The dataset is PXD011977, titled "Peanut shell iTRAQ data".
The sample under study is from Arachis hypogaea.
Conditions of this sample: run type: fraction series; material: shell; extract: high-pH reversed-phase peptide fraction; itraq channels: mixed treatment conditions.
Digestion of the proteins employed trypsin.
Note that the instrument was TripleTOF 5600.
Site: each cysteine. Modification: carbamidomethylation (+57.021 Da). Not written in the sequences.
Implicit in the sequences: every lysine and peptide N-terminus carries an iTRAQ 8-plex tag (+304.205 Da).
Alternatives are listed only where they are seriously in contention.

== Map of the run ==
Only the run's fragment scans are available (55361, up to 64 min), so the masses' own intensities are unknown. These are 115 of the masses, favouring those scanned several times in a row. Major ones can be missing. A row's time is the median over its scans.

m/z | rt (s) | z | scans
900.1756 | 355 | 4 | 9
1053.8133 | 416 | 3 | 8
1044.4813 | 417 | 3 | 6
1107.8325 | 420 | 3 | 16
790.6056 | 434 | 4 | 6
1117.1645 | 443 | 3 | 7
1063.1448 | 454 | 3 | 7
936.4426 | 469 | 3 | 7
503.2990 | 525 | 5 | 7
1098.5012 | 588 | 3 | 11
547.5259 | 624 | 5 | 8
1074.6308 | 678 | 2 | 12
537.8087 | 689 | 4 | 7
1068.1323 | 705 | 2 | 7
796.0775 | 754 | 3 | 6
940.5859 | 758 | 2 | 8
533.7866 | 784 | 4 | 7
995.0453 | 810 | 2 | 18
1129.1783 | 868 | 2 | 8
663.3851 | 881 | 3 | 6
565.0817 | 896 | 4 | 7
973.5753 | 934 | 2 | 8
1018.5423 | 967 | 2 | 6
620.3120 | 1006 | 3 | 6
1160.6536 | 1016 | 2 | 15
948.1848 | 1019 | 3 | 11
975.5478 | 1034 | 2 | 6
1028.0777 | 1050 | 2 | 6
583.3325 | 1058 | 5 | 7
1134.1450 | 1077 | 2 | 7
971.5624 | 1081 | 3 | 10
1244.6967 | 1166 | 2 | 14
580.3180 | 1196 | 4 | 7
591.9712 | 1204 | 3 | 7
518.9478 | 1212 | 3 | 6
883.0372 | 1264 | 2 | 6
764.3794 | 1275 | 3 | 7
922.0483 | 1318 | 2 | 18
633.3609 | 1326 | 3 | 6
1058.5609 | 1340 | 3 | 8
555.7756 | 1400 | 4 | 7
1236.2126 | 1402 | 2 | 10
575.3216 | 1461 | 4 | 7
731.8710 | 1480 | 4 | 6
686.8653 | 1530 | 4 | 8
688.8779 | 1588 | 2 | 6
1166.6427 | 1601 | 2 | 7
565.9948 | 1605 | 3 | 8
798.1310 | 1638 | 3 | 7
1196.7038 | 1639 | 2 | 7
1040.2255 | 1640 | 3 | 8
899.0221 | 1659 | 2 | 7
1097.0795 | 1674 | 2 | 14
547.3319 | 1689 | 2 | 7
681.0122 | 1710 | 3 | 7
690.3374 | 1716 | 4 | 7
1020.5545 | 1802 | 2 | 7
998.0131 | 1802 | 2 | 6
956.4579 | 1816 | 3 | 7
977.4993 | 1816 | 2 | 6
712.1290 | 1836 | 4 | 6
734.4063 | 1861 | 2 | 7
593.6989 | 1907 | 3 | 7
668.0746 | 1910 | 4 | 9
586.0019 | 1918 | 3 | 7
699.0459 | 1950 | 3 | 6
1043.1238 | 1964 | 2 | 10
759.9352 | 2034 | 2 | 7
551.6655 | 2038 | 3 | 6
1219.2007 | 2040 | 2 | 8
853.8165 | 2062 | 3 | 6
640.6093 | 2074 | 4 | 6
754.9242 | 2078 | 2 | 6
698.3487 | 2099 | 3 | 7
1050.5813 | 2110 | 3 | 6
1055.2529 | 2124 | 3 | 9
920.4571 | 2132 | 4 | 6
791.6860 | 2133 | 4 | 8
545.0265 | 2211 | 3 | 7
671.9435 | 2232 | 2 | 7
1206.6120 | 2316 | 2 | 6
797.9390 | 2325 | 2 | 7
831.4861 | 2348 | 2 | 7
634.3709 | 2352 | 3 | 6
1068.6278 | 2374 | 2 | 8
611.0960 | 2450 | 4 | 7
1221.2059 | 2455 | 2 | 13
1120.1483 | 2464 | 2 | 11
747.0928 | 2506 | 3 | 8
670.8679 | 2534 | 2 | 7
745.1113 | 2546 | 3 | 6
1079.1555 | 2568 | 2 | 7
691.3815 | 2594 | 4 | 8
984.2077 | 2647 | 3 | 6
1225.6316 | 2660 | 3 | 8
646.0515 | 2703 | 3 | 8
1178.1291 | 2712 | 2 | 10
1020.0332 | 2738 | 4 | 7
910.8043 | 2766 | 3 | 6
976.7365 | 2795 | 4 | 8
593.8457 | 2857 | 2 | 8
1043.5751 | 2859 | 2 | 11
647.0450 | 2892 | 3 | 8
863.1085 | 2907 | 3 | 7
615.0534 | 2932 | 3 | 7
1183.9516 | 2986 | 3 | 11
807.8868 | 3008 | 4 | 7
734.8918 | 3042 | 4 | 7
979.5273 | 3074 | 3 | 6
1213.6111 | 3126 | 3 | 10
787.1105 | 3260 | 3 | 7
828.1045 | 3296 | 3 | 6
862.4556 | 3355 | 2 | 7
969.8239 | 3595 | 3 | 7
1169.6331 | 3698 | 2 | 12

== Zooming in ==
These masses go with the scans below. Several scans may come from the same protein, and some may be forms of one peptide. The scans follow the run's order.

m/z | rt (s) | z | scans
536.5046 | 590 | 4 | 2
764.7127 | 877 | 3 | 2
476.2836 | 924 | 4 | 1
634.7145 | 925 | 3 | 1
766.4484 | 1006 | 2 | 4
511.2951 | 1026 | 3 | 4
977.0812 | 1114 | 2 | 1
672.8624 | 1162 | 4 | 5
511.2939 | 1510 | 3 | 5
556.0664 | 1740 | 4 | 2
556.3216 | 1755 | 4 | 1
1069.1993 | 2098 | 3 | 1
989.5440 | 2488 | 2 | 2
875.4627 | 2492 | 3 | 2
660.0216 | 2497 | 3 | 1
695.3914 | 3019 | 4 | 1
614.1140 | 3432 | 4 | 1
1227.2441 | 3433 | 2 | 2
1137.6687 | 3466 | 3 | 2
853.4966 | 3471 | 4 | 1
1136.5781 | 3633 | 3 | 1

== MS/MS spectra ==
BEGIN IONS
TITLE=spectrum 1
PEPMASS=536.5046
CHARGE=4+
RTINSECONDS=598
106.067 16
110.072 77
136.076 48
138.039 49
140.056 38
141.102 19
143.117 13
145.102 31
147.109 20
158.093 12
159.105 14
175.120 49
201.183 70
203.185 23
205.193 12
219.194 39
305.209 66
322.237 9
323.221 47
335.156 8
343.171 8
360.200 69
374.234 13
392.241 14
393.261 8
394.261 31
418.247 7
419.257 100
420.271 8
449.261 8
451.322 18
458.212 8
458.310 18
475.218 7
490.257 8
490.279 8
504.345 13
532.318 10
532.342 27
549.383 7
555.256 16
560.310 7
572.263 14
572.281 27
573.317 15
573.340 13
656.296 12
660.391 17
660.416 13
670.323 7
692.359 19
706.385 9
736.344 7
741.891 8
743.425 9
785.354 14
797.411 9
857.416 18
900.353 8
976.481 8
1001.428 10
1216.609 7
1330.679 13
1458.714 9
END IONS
Fragment ions: -
Putative peptide: unidentified

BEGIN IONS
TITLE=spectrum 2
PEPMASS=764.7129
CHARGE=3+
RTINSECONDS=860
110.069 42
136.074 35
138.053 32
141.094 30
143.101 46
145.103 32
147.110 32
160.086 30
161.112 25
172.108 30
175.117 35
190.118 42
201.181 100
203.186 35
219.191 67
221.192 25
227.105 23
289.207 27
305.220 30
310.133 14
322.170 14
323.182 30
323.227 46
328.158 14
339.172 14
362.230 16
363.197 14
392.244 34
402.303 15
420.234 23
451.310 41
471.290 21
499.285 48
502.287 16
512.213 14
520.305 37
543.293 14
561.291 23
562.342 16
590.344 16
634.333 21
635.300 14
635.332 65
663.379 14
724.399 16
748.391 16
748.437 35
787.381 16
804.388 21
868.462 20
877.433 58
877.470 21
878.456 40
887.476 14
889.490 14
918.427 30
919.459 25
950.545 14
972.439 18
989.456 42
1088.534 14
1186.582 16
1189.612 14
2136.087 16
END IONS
Fragment ions: 175.117 -> y(1), 561.291 -> y(5), 804.388 -> y(7), 918.427 -> y(8), 989.456 -> y(9), 1088.534 -> y(10), 392.244 -> b(1), 520.305 -> b(2), 635.332 -> b(3), 877.470 -> b(5), 543.293 -> y(5)-H2O, 972.439 -> y(9)-NH3, 502.287 -> b(2)-H2O, 1186.582 -> b(8)-H2O
Putative peptide: SQDIEPETVANQDESLGR, 99%

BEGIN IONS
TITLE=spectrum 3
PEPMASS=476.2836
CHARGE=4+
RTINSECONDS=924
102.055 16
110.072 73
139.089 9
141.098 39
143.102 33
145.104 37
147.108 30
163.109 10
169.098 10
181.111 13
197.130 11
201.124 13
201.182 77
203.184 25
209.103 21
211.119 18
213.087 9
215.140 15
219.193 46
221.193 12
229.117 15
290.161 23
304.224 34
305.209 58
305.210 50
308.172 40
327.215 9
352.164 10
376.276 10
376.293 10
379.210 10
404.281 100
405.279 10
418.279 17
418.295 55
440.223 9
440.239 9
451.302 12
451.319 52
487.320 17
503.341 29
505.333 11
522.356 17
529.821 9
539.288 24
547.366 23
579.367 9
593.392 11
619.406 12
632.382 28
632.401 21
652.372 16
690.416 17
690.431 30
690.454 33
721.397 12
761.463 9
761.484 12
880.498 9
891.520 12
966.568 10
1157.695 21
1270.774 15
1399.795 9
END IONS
Fragment ions: 451.319 -> y(1), 522.356 -> y(2), 593.392 -> y(3), 690.454 -> y(4), 761.484 -> y(5), 418.295 -> b(1), 505.333 -> b(2), 721.397 -> b(4), 891.520 -> b(6), 487.320 -> b(2)-H2O, 308.172 -> internal GIH, 379.210 -> internal GIHA, 102.055 -> Imm-E, 110.072 -> Imm-H
Putative peptide: LSSEIGIHAPAAK, 99%

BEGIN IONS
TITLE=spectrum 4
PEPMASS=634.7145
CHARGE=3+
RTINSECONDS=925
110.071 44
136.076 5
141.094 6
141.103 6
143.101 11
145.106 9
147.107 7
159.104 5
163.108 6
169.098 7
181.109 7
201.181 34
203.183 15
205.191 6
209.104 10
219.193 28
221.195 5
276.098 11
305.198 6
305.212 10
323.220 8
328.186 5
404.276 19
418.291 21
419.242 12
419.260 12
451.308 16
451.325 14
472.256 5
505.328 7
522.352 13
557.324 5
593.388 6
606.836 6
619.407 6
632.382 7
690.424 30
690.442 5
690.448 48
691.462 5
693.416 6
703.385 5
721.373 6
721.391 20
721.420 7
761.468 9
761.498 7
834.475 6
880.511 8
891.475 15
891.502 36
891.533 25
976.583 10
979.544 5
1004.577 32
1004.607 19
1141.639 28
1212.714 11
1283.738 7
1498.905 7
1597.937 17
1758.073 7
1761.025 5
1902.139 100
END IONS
Same neutral mass as scan 3, at another charge and at about the same time. Recurring here: that scan's b(2), b(4), b(6), y(1), y(2), y(3), y(4) and y(5).
Fragment ions: 451.325 -> y(1), 522.352 -> y(2), 593.388 -> y(3), 690.448 -> y(4), 761.468 -> y(5), 418.291 -> b(1), 505.328 -> b(2), 721.391 -> b(4), 834.475 -> b(5), 891.502 -> b(6), 1004.607 -> b(7), 1141.639 -> b(8), 606.836 -> b(9)++, 703.385 -> b(4)-H2O, 110.071 -> Imm-H, 305.212 -> intact tag
Putative peptide: LSSEIGIHAPAAK, 99%

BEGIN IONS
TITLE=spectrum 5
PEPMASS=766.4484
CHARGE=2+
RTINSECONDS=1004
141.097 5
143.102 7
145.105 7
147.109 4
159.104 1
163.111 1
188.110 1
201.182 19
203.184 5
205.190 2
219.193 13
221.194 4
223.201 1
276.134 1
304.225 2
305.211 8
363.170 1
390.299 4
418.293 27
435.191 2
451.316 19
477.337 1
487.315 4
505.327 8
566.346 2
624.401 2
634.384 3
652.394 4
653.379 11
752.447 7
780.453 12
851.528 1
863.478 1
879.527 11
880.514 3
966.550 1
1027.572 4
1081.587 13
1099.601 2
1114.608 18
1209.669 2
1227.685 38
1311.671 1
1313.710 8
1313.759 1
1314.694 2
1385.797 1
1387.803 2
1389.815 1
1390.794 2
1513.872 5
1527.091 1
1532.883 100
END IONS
Fragment ions: 451.316 -> y(1), 566.346 -> y(2), 653.379 -> y(3), 752.447 -> y(4), 880.514 -> y(5), 1027.572 -> y(6), 1114.608 -> y(7), 418.293 -> b(1), 505.327 -> b(2), 652.394 -> b(3), 780.453 -> b(4), 879.527 -> b(5), 966.550 -> b(6), 1081.587 -> b(7), 863.478 -> y(5)-NH3, 487.315 -> b(2)-H2O, 634.384 -> b(3)-H2O, 390.299 -> a(1), 477.337 -> a(2), 624.401 -> a(3), 851.528 -> a(5), 305.211 -> intact tag
Putative peptide: LSFQVSDK, 99%

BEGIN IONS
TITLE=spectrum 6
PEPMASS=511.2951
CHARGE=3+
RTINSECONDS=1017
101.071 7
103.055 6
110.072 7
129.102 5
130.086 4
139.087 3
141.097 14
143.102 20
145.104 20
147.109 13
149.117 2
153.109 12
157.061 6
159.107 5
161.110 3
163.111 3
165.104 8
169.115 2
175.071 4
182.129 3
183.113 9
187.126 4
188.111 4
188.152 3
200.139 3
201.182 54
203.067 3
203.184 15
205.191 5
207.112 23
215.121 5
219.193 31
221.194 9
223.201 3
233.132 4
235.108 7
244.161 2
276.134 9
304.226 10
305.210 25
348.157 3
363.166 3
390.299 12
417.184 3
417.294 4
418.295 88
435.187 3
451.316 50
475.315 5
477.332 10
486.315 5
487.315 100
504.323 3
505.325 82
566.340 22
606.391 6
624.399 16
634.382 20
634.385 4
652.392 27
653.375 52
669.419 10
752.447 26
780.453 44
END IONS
Same neutral mass as scan 5, in a different charge state and at about the same time. The peaks in common include that scan's b(1), b(2), b(3), b(4), y(1), y(2), y(3) and y(4).
Fragment ions: 451.316 -> y(1), 566.340 -> y(2), 653.375 -> y(3), 752.447 -> y(4), 418.295 -> b(1), 505.325 -> b(2), 652.392 -> b(3), 780.453 -> b(4), 487.315 -> b(2)-H2O, 634.385 -> b(3)-H2O, 390.299 -> a(1), 477.332 -> a(2), 624.399 -> a(3), 175.071 -> internal SD-CO, 203.067 -> internal SD, 207.112 -> internal SF-CO, 235.108 -> internal SF, 276.134 -> internal FQ, 363.166 -> internal SFQ, 101.071 -> Imm-Q, 305.210 -> intact tag
Putative peptide: LSFQVSDK, 99%

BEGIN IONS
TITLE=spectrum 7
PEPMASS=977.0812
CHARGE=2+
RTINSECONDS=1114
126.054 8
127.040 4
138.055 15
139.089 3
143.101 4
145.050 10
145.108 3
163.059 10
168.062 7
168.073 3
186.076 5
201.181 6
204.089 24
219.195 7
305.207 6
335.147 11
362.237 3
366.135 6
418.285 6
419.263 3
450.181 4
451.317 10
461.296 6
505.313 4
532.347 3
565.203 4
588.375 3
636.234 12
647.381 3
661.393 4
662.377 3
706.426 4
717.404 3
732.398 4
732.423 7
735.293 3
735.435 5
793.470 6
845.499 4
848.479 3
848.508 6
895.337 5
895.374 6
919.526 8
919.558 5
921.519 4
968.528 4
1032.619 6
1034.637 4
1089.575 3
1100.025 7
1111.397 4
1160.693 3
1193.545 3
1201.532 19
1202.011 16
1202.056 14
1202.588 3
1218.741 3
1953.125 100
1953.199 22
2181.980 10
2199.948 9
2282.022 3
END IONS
Fragment ions: 451.317 -> y(1), 793.470 -> y(5), 921.519 -> y(6), 1218.741 -> y(9), 848.508 -> b(5), 919.526 -> b(6), 1032.619 -> b(7), 1160.693 -> b(8), 588.375 -> b(3)-H2O, 717.404 -> b(4)-H2O
Putative peptide: LSTEIAIQSPSAK, 90%

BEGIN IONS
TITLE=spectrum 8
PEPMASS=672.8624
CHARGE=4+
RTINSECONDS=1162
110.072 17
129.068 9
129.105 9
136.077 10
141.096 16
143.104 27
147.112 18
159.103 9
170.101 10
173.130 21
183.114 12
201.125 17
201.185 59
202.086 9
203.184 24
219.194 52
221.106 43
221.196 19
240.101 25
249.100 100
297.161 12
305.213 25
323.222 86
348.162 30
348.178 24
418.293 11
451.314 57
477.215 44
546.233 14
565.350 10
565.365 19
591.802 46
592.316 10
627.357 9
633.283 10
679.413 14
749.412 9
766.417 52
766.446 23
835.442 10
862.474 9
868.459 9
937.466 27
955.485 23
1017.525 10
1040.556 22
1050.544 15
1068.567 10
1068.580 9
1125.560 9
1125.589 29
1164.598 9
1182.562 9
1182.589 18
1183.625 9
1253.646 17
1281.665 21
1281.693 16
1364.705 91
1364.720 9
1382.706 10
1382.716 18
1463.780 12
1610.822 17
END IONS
Fragment ions: -
Putative peptide: none found

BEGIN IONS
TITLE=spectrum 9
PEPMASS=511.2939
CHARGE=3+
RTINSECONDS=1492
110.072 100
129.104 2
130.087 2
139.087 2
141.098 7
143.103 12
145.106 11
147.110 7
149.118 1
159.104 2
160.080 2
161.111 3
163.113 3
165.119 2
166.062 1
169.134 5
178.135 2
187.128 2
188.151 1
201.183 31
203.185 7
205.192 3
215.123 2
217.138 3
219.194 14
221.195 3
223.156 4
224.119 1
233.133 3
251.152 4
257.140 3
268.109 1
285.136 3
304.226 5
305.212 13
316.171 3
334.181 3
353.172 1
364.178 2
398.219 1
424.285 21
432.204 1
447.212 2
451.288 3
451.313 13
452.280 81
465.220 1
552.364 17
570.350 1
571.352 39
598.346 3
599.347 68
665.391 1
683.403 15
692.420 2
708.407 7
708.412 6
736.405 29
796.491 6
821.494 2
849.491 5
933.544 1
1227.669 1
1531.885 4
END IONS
Fragment ions: 451.313 -> y(1), 552.364 -> y(2), 683.403 -> y(3), 796.491 -> y(4), 933.544 -> y(5), 452.280 -> b(1), 599.347 -> b(2), 736.405 -> b(3), 849.491 -> b(4), 665.391 -> y(3)-H2O, 424.285 -> a(1), 571.352 -> a(2), 708.412 -> a(3), 821.494 -> a(4), 1531.885 -> precursor, 223.156 -> internal HL-CO, 251.152 -> internal HL, 398.219 -> internal FHL, 110.072 -> Imm-H, 305.212 -> intact tag
Putative peptide: FFHLMTK, 99%

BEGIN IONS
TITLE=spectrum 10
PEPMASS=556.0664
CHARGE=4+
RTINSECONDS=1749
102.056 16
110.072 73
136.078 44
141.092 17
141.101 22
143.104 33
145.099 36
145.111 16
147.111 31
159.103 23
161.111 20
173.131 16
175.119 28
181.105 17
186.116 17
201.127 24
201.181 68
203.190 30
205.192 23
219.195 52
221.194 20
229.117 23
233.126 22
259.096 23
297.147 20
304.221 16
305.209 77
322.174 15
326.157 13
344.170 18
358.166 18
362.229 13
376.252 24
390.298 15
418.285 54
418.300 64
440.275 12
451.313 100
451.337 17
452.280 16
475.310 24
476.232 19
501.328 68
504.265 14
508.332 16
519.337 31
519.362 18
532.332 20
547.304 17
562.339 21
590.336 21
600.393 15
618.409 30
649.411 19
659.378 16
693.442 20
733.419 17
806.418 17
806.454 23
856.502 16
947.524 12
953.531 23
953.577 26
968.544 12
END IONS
Fragment ions: 451.313 -> y(1), 693.442 -> y(3), 856.502 -> y(4), 953.577 -> y(5), 418.300 -> b(1), 519.337 -> b(2), 618.409 -> b(3), 947.524 -> b(6), 562.339 -> y(2)-H2O, 501.328 -> b(2)-H2O, 600.393 -> b(3)-H2O, 390.298 -> a(1), 102.056 -> Imm-E, 110.072 -> Imm-H, 136.078 -> Imm-Y, 305.209 -> intact tag
Putative peptide: ITVEEALAHPYLEK, 99%

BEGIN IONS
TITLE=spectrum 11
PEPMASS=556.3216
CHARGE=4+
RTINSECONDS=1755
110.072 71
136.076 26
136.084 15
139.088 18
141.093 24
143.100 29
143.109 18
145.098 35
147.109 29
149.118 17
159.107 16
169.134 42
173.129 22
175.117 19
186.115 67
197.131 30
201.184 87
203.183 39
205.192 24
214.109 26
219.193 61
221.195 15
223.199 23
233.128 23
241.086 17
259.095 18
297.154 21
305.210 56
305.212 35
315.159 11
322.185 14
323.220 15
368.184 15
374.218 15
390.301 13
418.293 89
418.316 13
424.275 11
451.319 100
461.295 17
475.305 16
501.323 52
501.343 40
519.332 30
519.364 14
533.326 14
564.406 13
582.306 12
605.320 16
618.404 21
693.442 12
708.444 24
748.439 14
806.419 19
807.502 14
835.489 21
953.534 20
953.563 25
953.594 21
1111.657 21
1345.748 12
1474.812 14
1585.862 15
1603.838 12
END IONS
Fragment ions: 451.319 -> y(1), 693.442 -> y(3), 953.563 -> y(5), 1345.748 -> y(9), 1474.812 -> y(10), 1603.838 -> y(11), 418.293 -> b(1), 519.332 -> b(2), 618.404 -> b(3), 1585.862 -> y(11)-H2O, 501.343 -> b(2)-H2O, 390.301 -> a(1), 322.185 -> internal LAH, 110.072 -> Imm-H, 136.076 -> Imm-Y, 305.210 -> intact tag
Putative peptide: ITVEEALAHPYLEK with an M+1 precursor, 55%

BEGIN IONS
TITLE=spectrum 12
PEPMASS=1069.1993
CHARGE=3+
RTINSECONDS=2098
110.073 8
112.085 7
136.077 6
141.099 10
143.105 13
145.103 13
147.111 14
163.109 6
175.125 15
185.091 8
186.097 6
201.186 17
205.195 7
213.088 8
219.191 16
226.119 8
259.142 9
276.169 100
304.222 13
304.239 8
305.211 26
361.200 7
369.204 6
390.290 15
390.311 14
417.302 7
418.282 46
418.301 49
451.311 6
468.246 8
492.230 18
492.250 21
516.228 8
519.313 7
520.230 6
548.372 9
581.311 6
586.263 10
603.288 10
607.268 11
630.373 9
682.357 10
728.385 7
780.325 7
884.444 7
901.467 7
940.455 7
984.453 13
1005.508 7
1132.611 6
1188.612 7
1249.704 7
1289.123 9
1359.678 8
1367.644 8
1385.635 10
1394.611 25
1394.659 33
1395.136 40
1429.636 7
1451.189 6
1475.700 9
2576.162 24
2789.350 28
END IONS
Fragment ions: 276.169 -> y(2), 492.250 -> y(4), 607.268 -> y(5), 984.453 -> y(8), 2576.162 -> y(23), 1394.659 -> y(25)++, 418.301 -> b(1), 630.373 -> b(3), 259.142 -> y(2)-NH3, 1385.635 -> y(25)-H2O++, 603.288 -> internal PDSFR, 136.077 -> Imm-Y
Putative peptide: IPDSFRPPSNTGSGEFEVTYLDTDTR, 60%

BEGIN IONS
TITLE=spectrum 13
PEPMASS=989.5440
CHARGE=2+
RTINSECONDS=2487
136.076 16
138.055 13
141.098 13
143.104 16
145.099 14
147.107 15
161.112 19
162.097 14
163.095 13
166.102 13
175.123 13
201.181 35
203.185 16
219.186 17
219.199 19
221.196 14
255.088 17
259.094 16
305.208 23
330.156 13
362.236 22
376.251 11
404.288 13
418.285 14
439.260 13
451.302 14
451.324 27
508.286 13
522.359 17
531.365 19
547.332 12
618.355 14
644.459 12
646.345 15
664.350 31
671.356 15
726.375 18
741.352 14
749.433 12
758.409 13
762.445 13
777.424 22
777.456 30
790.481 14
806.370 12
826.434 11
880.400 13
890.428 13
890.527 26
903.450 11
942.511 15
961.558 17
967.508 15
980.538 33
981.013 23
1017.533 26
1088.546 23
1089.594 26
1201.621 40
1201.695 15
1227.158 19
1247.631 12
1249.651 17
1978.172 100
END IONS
Fragment ions: 1017.533 -> y(7), 1088.546 -> y(8), 1201.621 -> y(9), 362.236 -> b(1), 664.350 -> b(4), 777.456 -> b(5), 890.527 -> b(6), 961.558 -> b(7), 646.345 -> b(4)-H2O, 980.538 -> precursor-H2O++, 981.013 -> precursor-NH3++, 136.076 -> Imm-Y
Putative peptide: GSSQIIAQYYQFIR, 90%

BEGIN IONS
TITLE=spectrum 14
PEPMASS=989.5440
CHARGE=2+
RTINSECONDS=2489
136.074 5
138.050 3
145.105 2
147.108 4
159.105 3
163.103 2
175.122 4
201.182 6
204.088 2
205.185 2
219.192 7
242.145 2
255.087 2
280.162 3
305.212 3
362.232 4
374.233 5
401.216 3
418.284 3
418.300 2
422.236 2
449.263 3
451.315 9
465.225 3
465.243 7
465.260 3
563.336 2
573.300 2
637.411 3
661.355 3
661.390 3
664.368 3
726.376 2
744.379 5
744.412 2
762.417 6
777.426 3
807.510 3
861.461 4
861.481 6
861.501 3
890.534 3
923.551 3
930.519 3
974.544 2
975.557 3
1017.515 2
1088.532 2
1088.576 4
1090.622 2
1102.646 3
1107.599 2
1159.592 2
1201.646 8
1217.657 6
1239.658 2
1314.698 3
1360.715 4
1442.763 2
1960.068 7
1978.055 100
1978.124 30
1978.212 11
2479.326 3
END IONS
The same precursor as scan 13 and at about the same time. Shared peaks include that scan's b(1), b(6), y(7), y(8) and y(9).
Fragment ions: 175.122 -> y(1), 563.336 -> y(4), 1017.515 -> y(7), 1088.532 -> y(8), 1201.646 -> y(9), 1314.698 -> y(10), 1442.763 -> y(11), 362.232 -> b(1), 449.263 -> b(2), 664.368 -> b(4), 777.426 -> b(5), 890.534 -> b(6), 1978.055 -> precursor, 136.074 -> Imm-Y, 305.212 -> intact tag
Putative peptide: GSSQIIAQYYQFIR, 90%

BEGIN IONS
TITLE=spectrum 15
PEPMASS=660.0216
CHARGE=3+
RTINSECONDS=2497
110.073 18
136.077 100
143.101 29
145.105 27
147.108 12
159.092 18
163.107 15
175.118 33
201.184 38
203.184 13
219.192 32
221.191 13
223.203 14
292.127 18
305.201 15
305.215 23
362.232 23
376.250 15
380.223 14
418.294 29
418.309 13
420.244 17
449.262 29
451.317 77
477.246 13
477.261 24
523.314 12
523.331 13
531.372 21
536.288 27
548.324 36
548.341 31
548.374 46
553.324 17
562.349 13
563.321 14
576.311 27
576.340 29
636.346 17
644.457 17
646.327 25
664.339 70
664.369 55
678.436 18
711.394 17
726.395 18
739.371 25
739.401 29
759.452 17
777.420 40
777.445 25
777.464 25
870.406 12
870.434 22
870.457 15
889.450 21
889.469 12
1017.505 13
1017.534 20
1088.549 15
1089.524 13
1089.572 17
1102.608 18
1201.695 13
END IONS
The same neutral mass as scan 13, in a different charge state and at about the same time. Shared peaks include scan 13's b(1), b(5) and y(8).
Fragment ions: 175.118 -> y(1), 563.321 -> y(4), 726.395 -> y(5), 889.450 -> y(6), 1017.505 -> y(7), 1088.549 -> y(8), 362.232 -> b(1), 449.262 -> b(2), 536.288 -> b(3), 664.369 -> b(4), 777.445 -> b(5), 136.077 -> Imm-Y
Putative peptide: GSSQIIAQYYQFIR, 99%

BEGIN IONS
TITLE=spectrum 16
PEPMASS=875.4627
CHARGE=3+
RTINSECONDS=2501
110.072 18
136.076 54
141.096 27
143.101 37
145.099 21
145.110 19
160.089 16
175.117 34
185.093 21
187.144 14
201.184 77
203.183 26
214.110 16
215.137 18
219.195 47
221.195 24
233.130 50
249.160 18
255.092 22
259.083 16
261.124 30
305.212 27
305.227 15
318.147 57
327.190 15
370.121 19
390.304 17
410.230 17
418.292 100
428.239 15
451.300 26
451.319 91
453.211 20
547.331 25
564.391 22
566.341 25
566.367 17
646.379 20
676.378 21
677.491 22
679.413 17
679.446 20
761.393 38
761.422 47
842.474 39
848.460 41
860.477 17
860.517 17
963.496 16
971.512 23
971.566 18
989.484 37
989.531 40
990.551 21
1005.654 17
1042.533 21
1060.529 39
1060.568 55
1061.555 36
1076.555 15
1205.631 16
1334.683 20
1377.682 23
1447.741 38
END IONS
Fragment ions: 451.319 -> y(1), 566.341 -> y(2), 418.292 -> b(1), 646.379 -> b(3), 761.422 -> b(4), 860.477 -> b(5), 989.531 -> b(6), 1060.568 -> b(7), 1377.682 -> b(10), 842.474 -> b(5)-H2O, 971.512 -> b(6)-H2O, 1042.533 -> b(7)-H2O, 390.304 -> a(1), 318.147 -> internal PYG, 136.076 -> Imm-Y, 305.212 -> intact tag
Putative peptide: INNDVEAPYGYIEYLDK, 98%

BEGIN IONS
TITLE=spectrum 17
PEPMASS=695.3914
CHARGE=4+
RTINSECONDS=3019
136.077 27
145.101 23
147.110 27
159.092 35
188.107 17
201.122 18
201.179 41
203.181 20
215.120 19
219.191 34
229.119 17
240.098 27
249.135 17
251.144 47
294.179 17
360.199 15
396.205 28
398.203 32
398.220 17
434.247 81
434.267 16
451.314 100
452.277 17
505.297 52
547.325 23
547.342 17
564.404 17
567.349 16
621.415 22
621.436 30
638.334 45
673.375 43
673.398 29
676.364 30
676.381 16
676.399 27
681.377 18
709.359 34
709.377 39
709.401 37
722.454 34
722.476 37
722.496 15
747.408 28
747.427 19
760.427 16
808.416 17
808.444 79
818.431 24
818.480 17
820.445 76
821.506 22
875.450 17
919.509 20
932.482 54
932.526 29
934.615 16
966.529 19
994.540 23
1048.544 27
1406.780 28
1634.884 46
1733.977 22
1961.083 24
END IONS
Fragment ions: 360.199 -> y(3), 567.349 -> y(7)++, 1406.780 -> y(10), 760.427 -> y(11)++, 1634.884 -> y(12), 1733.977 -> y(13), 1961.083 -> y(16), 434.247 -> b(1), 547.342 -> b(2), 676.381 -> b(3), 747.427 -> b(4), 932.482 -> b(7)
Putative peptide: ELEAAGGLVDLSADLDKLQGR, 99%
Probable second peptide in the scan: EAPAFVEQATEQQILVTGIK/4 at m/z 695.89, with 451.314 -> y(1), 673.375 -> b(4), 820.445 -> b(5), 919.509 -> b(6), 934.615 -> y(6)

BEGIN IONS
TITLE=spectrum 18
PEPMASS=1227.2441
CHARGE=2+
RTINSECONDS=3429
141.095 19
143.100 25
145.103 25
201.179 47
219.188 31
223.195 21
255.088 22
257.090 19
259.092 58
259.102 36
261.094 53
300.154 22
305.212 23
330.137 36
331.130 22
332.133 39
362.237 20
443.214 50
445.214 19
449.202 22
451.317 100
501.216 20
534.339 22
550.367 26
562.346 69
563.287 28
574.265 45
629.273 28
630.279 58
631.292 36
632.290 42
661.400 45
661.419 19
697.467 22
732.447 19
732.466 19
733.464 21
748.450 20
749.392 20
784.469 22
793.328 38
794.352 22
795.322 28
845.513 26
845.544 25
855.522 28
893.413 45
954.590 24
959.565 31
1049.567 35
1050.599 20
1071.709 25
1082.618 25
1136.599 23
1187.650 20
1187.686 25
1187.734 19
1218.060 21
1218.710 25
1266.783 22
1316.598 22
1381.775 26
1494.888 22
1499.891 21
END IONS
Fragment ions: 451.317 -> y(1), 697.467 -> y(3), 855.522 -> y(5), 954.590 -> y(6), 1266.783 -> y(9), 1381.775 -> y(10), 1494.888 -> y(11), 562.346 -> b(3), 661.419 -> b(4), 732.447 -> b(5), 845.544 -> b(6), 959.565 -> b(7), 1187.686 -> b(9), 1499.891 -> b(12), 1218.710 -> precursor-NH3++, 300.154 -> internal DLA, 305.212 -> intact tag
Putative peptide: SGLVALNLDLAQVASFVK, 99%

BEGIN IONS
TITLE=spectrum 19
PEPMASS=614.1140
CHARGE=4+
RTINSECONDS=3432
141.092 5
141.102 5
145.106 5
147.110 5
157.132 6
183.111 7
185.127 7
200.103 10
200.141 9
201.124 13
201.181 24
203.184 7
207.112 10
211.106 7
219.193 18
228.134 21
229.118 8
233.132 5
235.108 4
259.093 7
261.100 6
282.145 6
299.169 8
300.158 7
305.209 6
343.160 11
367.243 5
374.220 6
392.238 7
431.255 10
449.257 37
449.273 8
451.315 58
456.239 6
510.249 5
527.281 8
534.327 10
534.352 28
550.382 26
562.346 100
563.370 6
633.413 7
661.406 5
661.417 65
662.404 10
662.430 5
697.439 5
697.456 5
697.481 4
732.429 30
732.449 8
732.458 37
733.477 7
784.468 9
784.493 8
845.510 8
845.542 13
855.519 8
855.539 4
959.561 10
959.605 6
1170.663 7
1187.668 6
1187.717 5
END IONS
Same neutral mass as scan 18, in a different charge state and at about the same time. The peaks in common include scan 18's b(3), b(4), b(5), b(6), y(1), y(3) and y(5).
Fragment ions: 451.315 -> y(1), 550.382 -> y(2), 697.456 -> y(3), 784.493 -> y(4), 855.519 -> y(5), 392.238 -> b(1), 449.273 -> b(2), 562.346 -> b(3), 661.417 -> b(4), 732.458 -> b(5), 845.542 -> b(6), 1187.717 -> b(9), 431.255 -> b(2)-H2O, 1170.663 -> b(9)-NH3, 534.352 -> a(3), 157.132 -> internal AL-CO, 185.127 -> internal AL, 200.103 -> internal AQ, 200.141 -> internal LN-CO, 201.124 -> internal LD-CO, 207.112 -> internal SF-CO, 228.134 -> internal LN, 229.118 -> internal LD, 235.108 -> internal SF, 299.169 -> internal ALN, 300.158 -> internal DLA, 343.160 -> internal NLD
Putative peptide: SGLVALNLDLAQVASFVK, 99%

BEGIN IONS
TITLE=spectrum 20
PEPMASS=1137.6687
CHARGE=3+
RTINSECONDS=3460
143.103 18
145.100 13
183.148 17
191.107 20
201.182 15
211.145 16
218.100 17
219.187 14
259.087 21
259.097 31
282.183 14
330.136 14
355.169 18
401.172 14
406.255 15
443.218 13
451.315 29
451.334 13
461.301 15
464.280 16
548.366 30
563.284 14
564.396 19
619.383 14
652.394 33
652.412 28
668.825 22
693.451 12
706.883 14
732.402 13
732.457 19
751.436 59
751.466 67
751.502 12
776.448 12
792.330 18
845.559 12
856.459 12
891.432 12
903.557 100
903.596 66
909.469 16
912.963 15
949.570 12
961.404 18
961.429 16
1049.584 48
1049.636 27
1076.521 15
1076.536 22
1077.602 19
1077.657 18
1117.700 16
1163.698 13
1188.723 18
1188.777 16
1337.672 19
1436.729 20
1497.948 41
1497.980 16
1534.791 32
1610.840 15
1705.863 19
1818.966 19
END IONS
Fragment ions: 451.315 -> y(1), 564.396 -> y(2), 693.451 -> y(3), 903.596 -> y(5), 1117.700 -> y(7), 1188.723 -> y(8), 1497.948 -> y(11), 406.255 -> b(1), 652.394 -> b(3), 751.466 -> b(4), 949.570 -> b(6), 1077.602 -> b(8), 1610.840 -> b(13)-H2O
Putative peptide: TVFVPTGASFTSETIAPLVATLPLEIK, 90%

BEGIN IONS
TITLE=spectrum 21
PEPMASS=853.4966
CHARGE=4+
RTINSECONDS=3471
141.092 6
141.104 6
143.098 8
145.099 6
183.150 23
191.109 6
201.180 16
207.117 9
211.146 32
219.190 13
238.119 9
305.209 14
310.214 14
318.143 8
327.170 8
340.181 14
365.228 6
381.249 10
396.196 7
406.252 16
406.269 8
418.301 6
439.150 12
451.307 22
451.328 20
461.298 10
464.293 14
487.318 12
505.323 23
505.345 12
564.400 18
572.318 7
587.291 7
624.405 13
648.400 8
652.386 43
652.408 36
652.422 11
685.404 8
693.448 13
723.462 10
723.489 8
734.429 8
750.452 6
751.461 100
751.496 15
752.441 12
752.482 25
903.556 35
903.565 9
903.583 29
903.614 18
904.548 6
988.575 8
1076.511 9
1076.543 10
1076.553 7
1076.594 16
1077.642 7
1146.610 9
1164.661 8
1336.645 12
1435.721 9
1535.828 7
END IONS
Same neutral mass as scan 20, at another charge and at about the same time. Shared peaks include that scan's b(1), b(3), b(4), y(2), y(3) and y(5).
Fragment ions: 564.400 -> y(2), 693.448 -> y(3), 903.583 -> y(5), 406.252 -> b(1), 505.323 -> b(2), 652.386 -> b(3), 751.461 -> b(4), 1077.642 -> b(8), 1164.661 -> b(9), 487.318 -> b(2)-H2O, 988.575 -> b(7)-H2O, 624.405 -> a(3), 381.249 -> internal APLV, 305.209 -> intact tag
Putative peptide: TVFVPTGASFTSETIAPLVATLPLEIK, 90%

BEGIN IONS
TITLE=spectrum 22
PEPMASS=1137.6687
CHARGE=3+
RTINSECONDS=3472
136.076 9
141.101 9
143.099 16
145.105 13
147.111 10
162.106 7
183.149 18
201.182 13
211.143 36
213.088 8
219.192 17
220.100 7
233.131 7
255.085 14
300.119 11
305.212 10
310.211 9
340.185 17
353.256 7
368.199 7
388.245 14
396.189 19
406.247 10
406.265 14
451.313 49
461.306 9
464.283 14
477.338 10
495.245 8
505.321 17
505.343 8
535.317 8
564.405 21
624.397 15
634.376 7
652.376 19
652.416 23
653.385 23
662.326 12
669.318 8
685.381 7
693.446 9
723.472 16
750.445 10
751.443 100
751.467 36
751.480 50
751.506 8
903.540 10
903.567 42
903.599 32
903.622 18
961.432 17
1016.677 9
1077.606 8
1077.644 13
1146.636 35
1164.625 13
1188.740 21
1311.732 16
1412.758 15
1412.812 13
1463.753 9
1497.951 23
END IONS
Same precursor as scan 20 and at about the same time. Recurring here: scan 20's b(1), b(4), b(8), y(1), y(2), y(3), y(8) and y(11).
Fragment ions: 451.313 -> y(1), 564.405 -> y(2), 693.446 -> y(3), 903.567 -> y(5), 1016.677 -> y(6), 1188.740 -> y(8), 1497.951 -> y(11), 406.265 -> b(1), 505.321 -> b(2), 751.467 -> b(4), 1077.606 -> b(8), 1311.732 -> b(10), 1412.758 -> b(11), 634.376 -> b(3)-H2O, 1146.636 -> b(9)-H2O, 477.338 -> a(2), 624.397 -> a(3), 723.472 -> a(4), 310.211 -> internal PLV, 340.185 -> internal PLE, 305.212 -> intact tag
Putative peptide: TVFVPTGASFTSETIAPLVATLPLEIK, 99%

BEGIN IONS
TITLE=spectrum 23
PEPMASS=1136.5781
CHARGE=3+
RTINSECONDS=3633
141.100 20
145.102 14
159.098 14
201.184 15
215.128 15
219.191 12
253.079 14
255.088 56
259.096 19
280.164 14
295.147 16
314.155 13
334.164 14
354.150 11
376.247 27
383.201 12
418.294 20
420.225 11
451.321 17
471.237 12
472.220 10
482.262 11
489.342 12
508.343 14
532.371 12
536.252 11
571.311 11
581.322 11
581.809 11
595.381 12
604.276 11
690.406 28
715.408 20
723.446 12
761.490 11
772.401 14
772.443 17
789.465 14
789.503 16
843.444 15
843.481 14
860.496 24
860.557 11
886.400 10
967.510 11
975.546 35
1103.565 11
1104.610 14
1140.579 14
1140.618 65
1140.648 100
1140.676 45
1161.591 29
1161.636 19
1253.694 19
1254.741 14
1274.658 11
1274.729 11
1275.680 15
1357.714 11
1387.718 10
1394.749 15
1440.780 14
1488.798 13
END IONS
Fragment ions: 159.098 -> y(3)++, 715.408 -> y(7), 772.443 -> y(8), 843.481 -> y(9), 1140.648 -> y(12), 1274.658 -> y(24)++, 376.247 -> b(1), 489.342 -> b(2), 690.406 -> b(4), 789.465 -> b(5), 975.546 -> b(7), 1161.591 -> b(9), 1488.798 -> b(12)
Putative peptide: ALSNVADEGLLTEGFFWIPSLAGPTTVAAR, 90%

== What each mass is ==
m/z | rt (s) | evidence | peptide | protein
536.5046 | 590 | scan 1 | unassigned | -
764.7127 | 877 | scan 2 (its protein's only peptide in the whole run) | SQDIEPETVANQDESLGR | Aminotransferase class V domain-containing protein (A0A445AQ02) (rests on one peptide)
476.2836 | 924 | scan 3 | LSSEIGIHAPAAK | a variant or close relative of Bet v I/Major latex protein domain-containing protein (A0A444XZU4)
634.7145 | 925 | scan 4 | LSSEIGIHAPAAK | a variant or close relative of Bet v I/Major latex protein domain-containing protein (A0A444XZU4)
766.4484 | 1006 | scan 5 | LSFQVSDK | Bet v I/Major latex protein domain-containing protein (A0A444XZU4)
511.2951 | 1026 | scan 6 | LSFQVSDK | Bet v I/Major latex protein domain-containing protein (A0A444XZU4)
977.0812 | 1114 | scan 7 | LSTEIAIQSPSAK | a variant or close relative of Bet v I/Major latex protein domain-containing protein (A0A444XZU4)
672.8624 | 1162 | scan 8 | unassigned | -
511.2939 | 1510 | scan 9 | FFHLMTK | Bet v I/Major latex protein domain-containing protein (A0A444XZU4)
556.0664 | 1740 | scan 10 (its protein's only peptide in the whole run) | ITVEEALAHPYLEK | mitogen-activated protein kinase (A0A445A9S8) (rests on one peptide)
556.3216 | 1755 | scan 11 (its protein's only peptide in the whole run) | ITVEEALAHPYLEK with an M+1 precursor (uncertain) | mitogen-activated protein kinase (A0A445A9S8), if the peptide is right (rests on one peptide)
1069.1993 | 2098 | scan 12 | IPDSFRPPSNTGSGEFEVTYLDTDTR (uncertain) | Plastid lipid-associated protein/fibrillin conserved domain-containing protein (A0A445BI89), if the peptide is right
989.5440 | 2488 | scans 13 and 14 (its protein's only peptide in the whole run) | GSSQIIAQYYQFIR | Glutamate decarboxylase (A0A444Z1P6) (rests on one peptide)
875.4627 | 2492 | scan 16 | INNDVEAPYGYIEYLDK | Bet v I/Major latex protein domain-containing protein (A0A444XZU4)
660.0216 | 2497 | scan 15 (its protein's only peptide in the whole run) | GSSQIIAQYYQFIR | Glutamate decarboxylase (A0A444Z1P6) (rests on one peptide)
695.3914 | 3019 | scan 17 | ELEAAGGLVDLSADLDKLQGR | Plastid lipid-associated protein/fibrillin conserved domain-containing protein (A0A445BI89)
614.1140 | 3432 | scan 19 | SGLVALNLDLAQVASFVK | ATP citrate synthase (A0A445D8E6)
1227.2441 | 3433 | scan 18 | SGLVALNLDLAQVASFVK | ATP citrate synthase (A0A445D8E6)
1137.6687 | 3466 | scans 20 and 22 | TVFVPTGASFTSETIAPLVATLPLEIK | ATP citrate synthase (A0A445D8E6)
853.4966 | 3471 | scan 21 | TVFVPTGASFTSETIAPLVATLPLEIK | ATP citrate synthase (A0A445D8E6)
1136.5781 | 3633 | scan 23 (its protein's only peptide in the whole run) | ALSNVADEGLLTEGFFWIPSLAGPTTVAAR | Membrane insertase YidC/Oxa/ALB C-terminal domain-containing protein (A0A445B9F4) (rests on one peptide)

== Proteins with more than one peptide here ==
- Scans 3, 4, 5, 6, 7, 9 and 16: 5 peptides of Bet v I/Major latex protein domain-containing protein (Ahy_B08g090263, A0A444XZU4) or of its close relatives.
- Scans 18, 19, 20, 21 and 22: 2 peptides of ATP citrate synthase (Ahy_A05g025243, A0A445D8E6). These scans cover residues 78-95 and 158-184 of its 432 residues.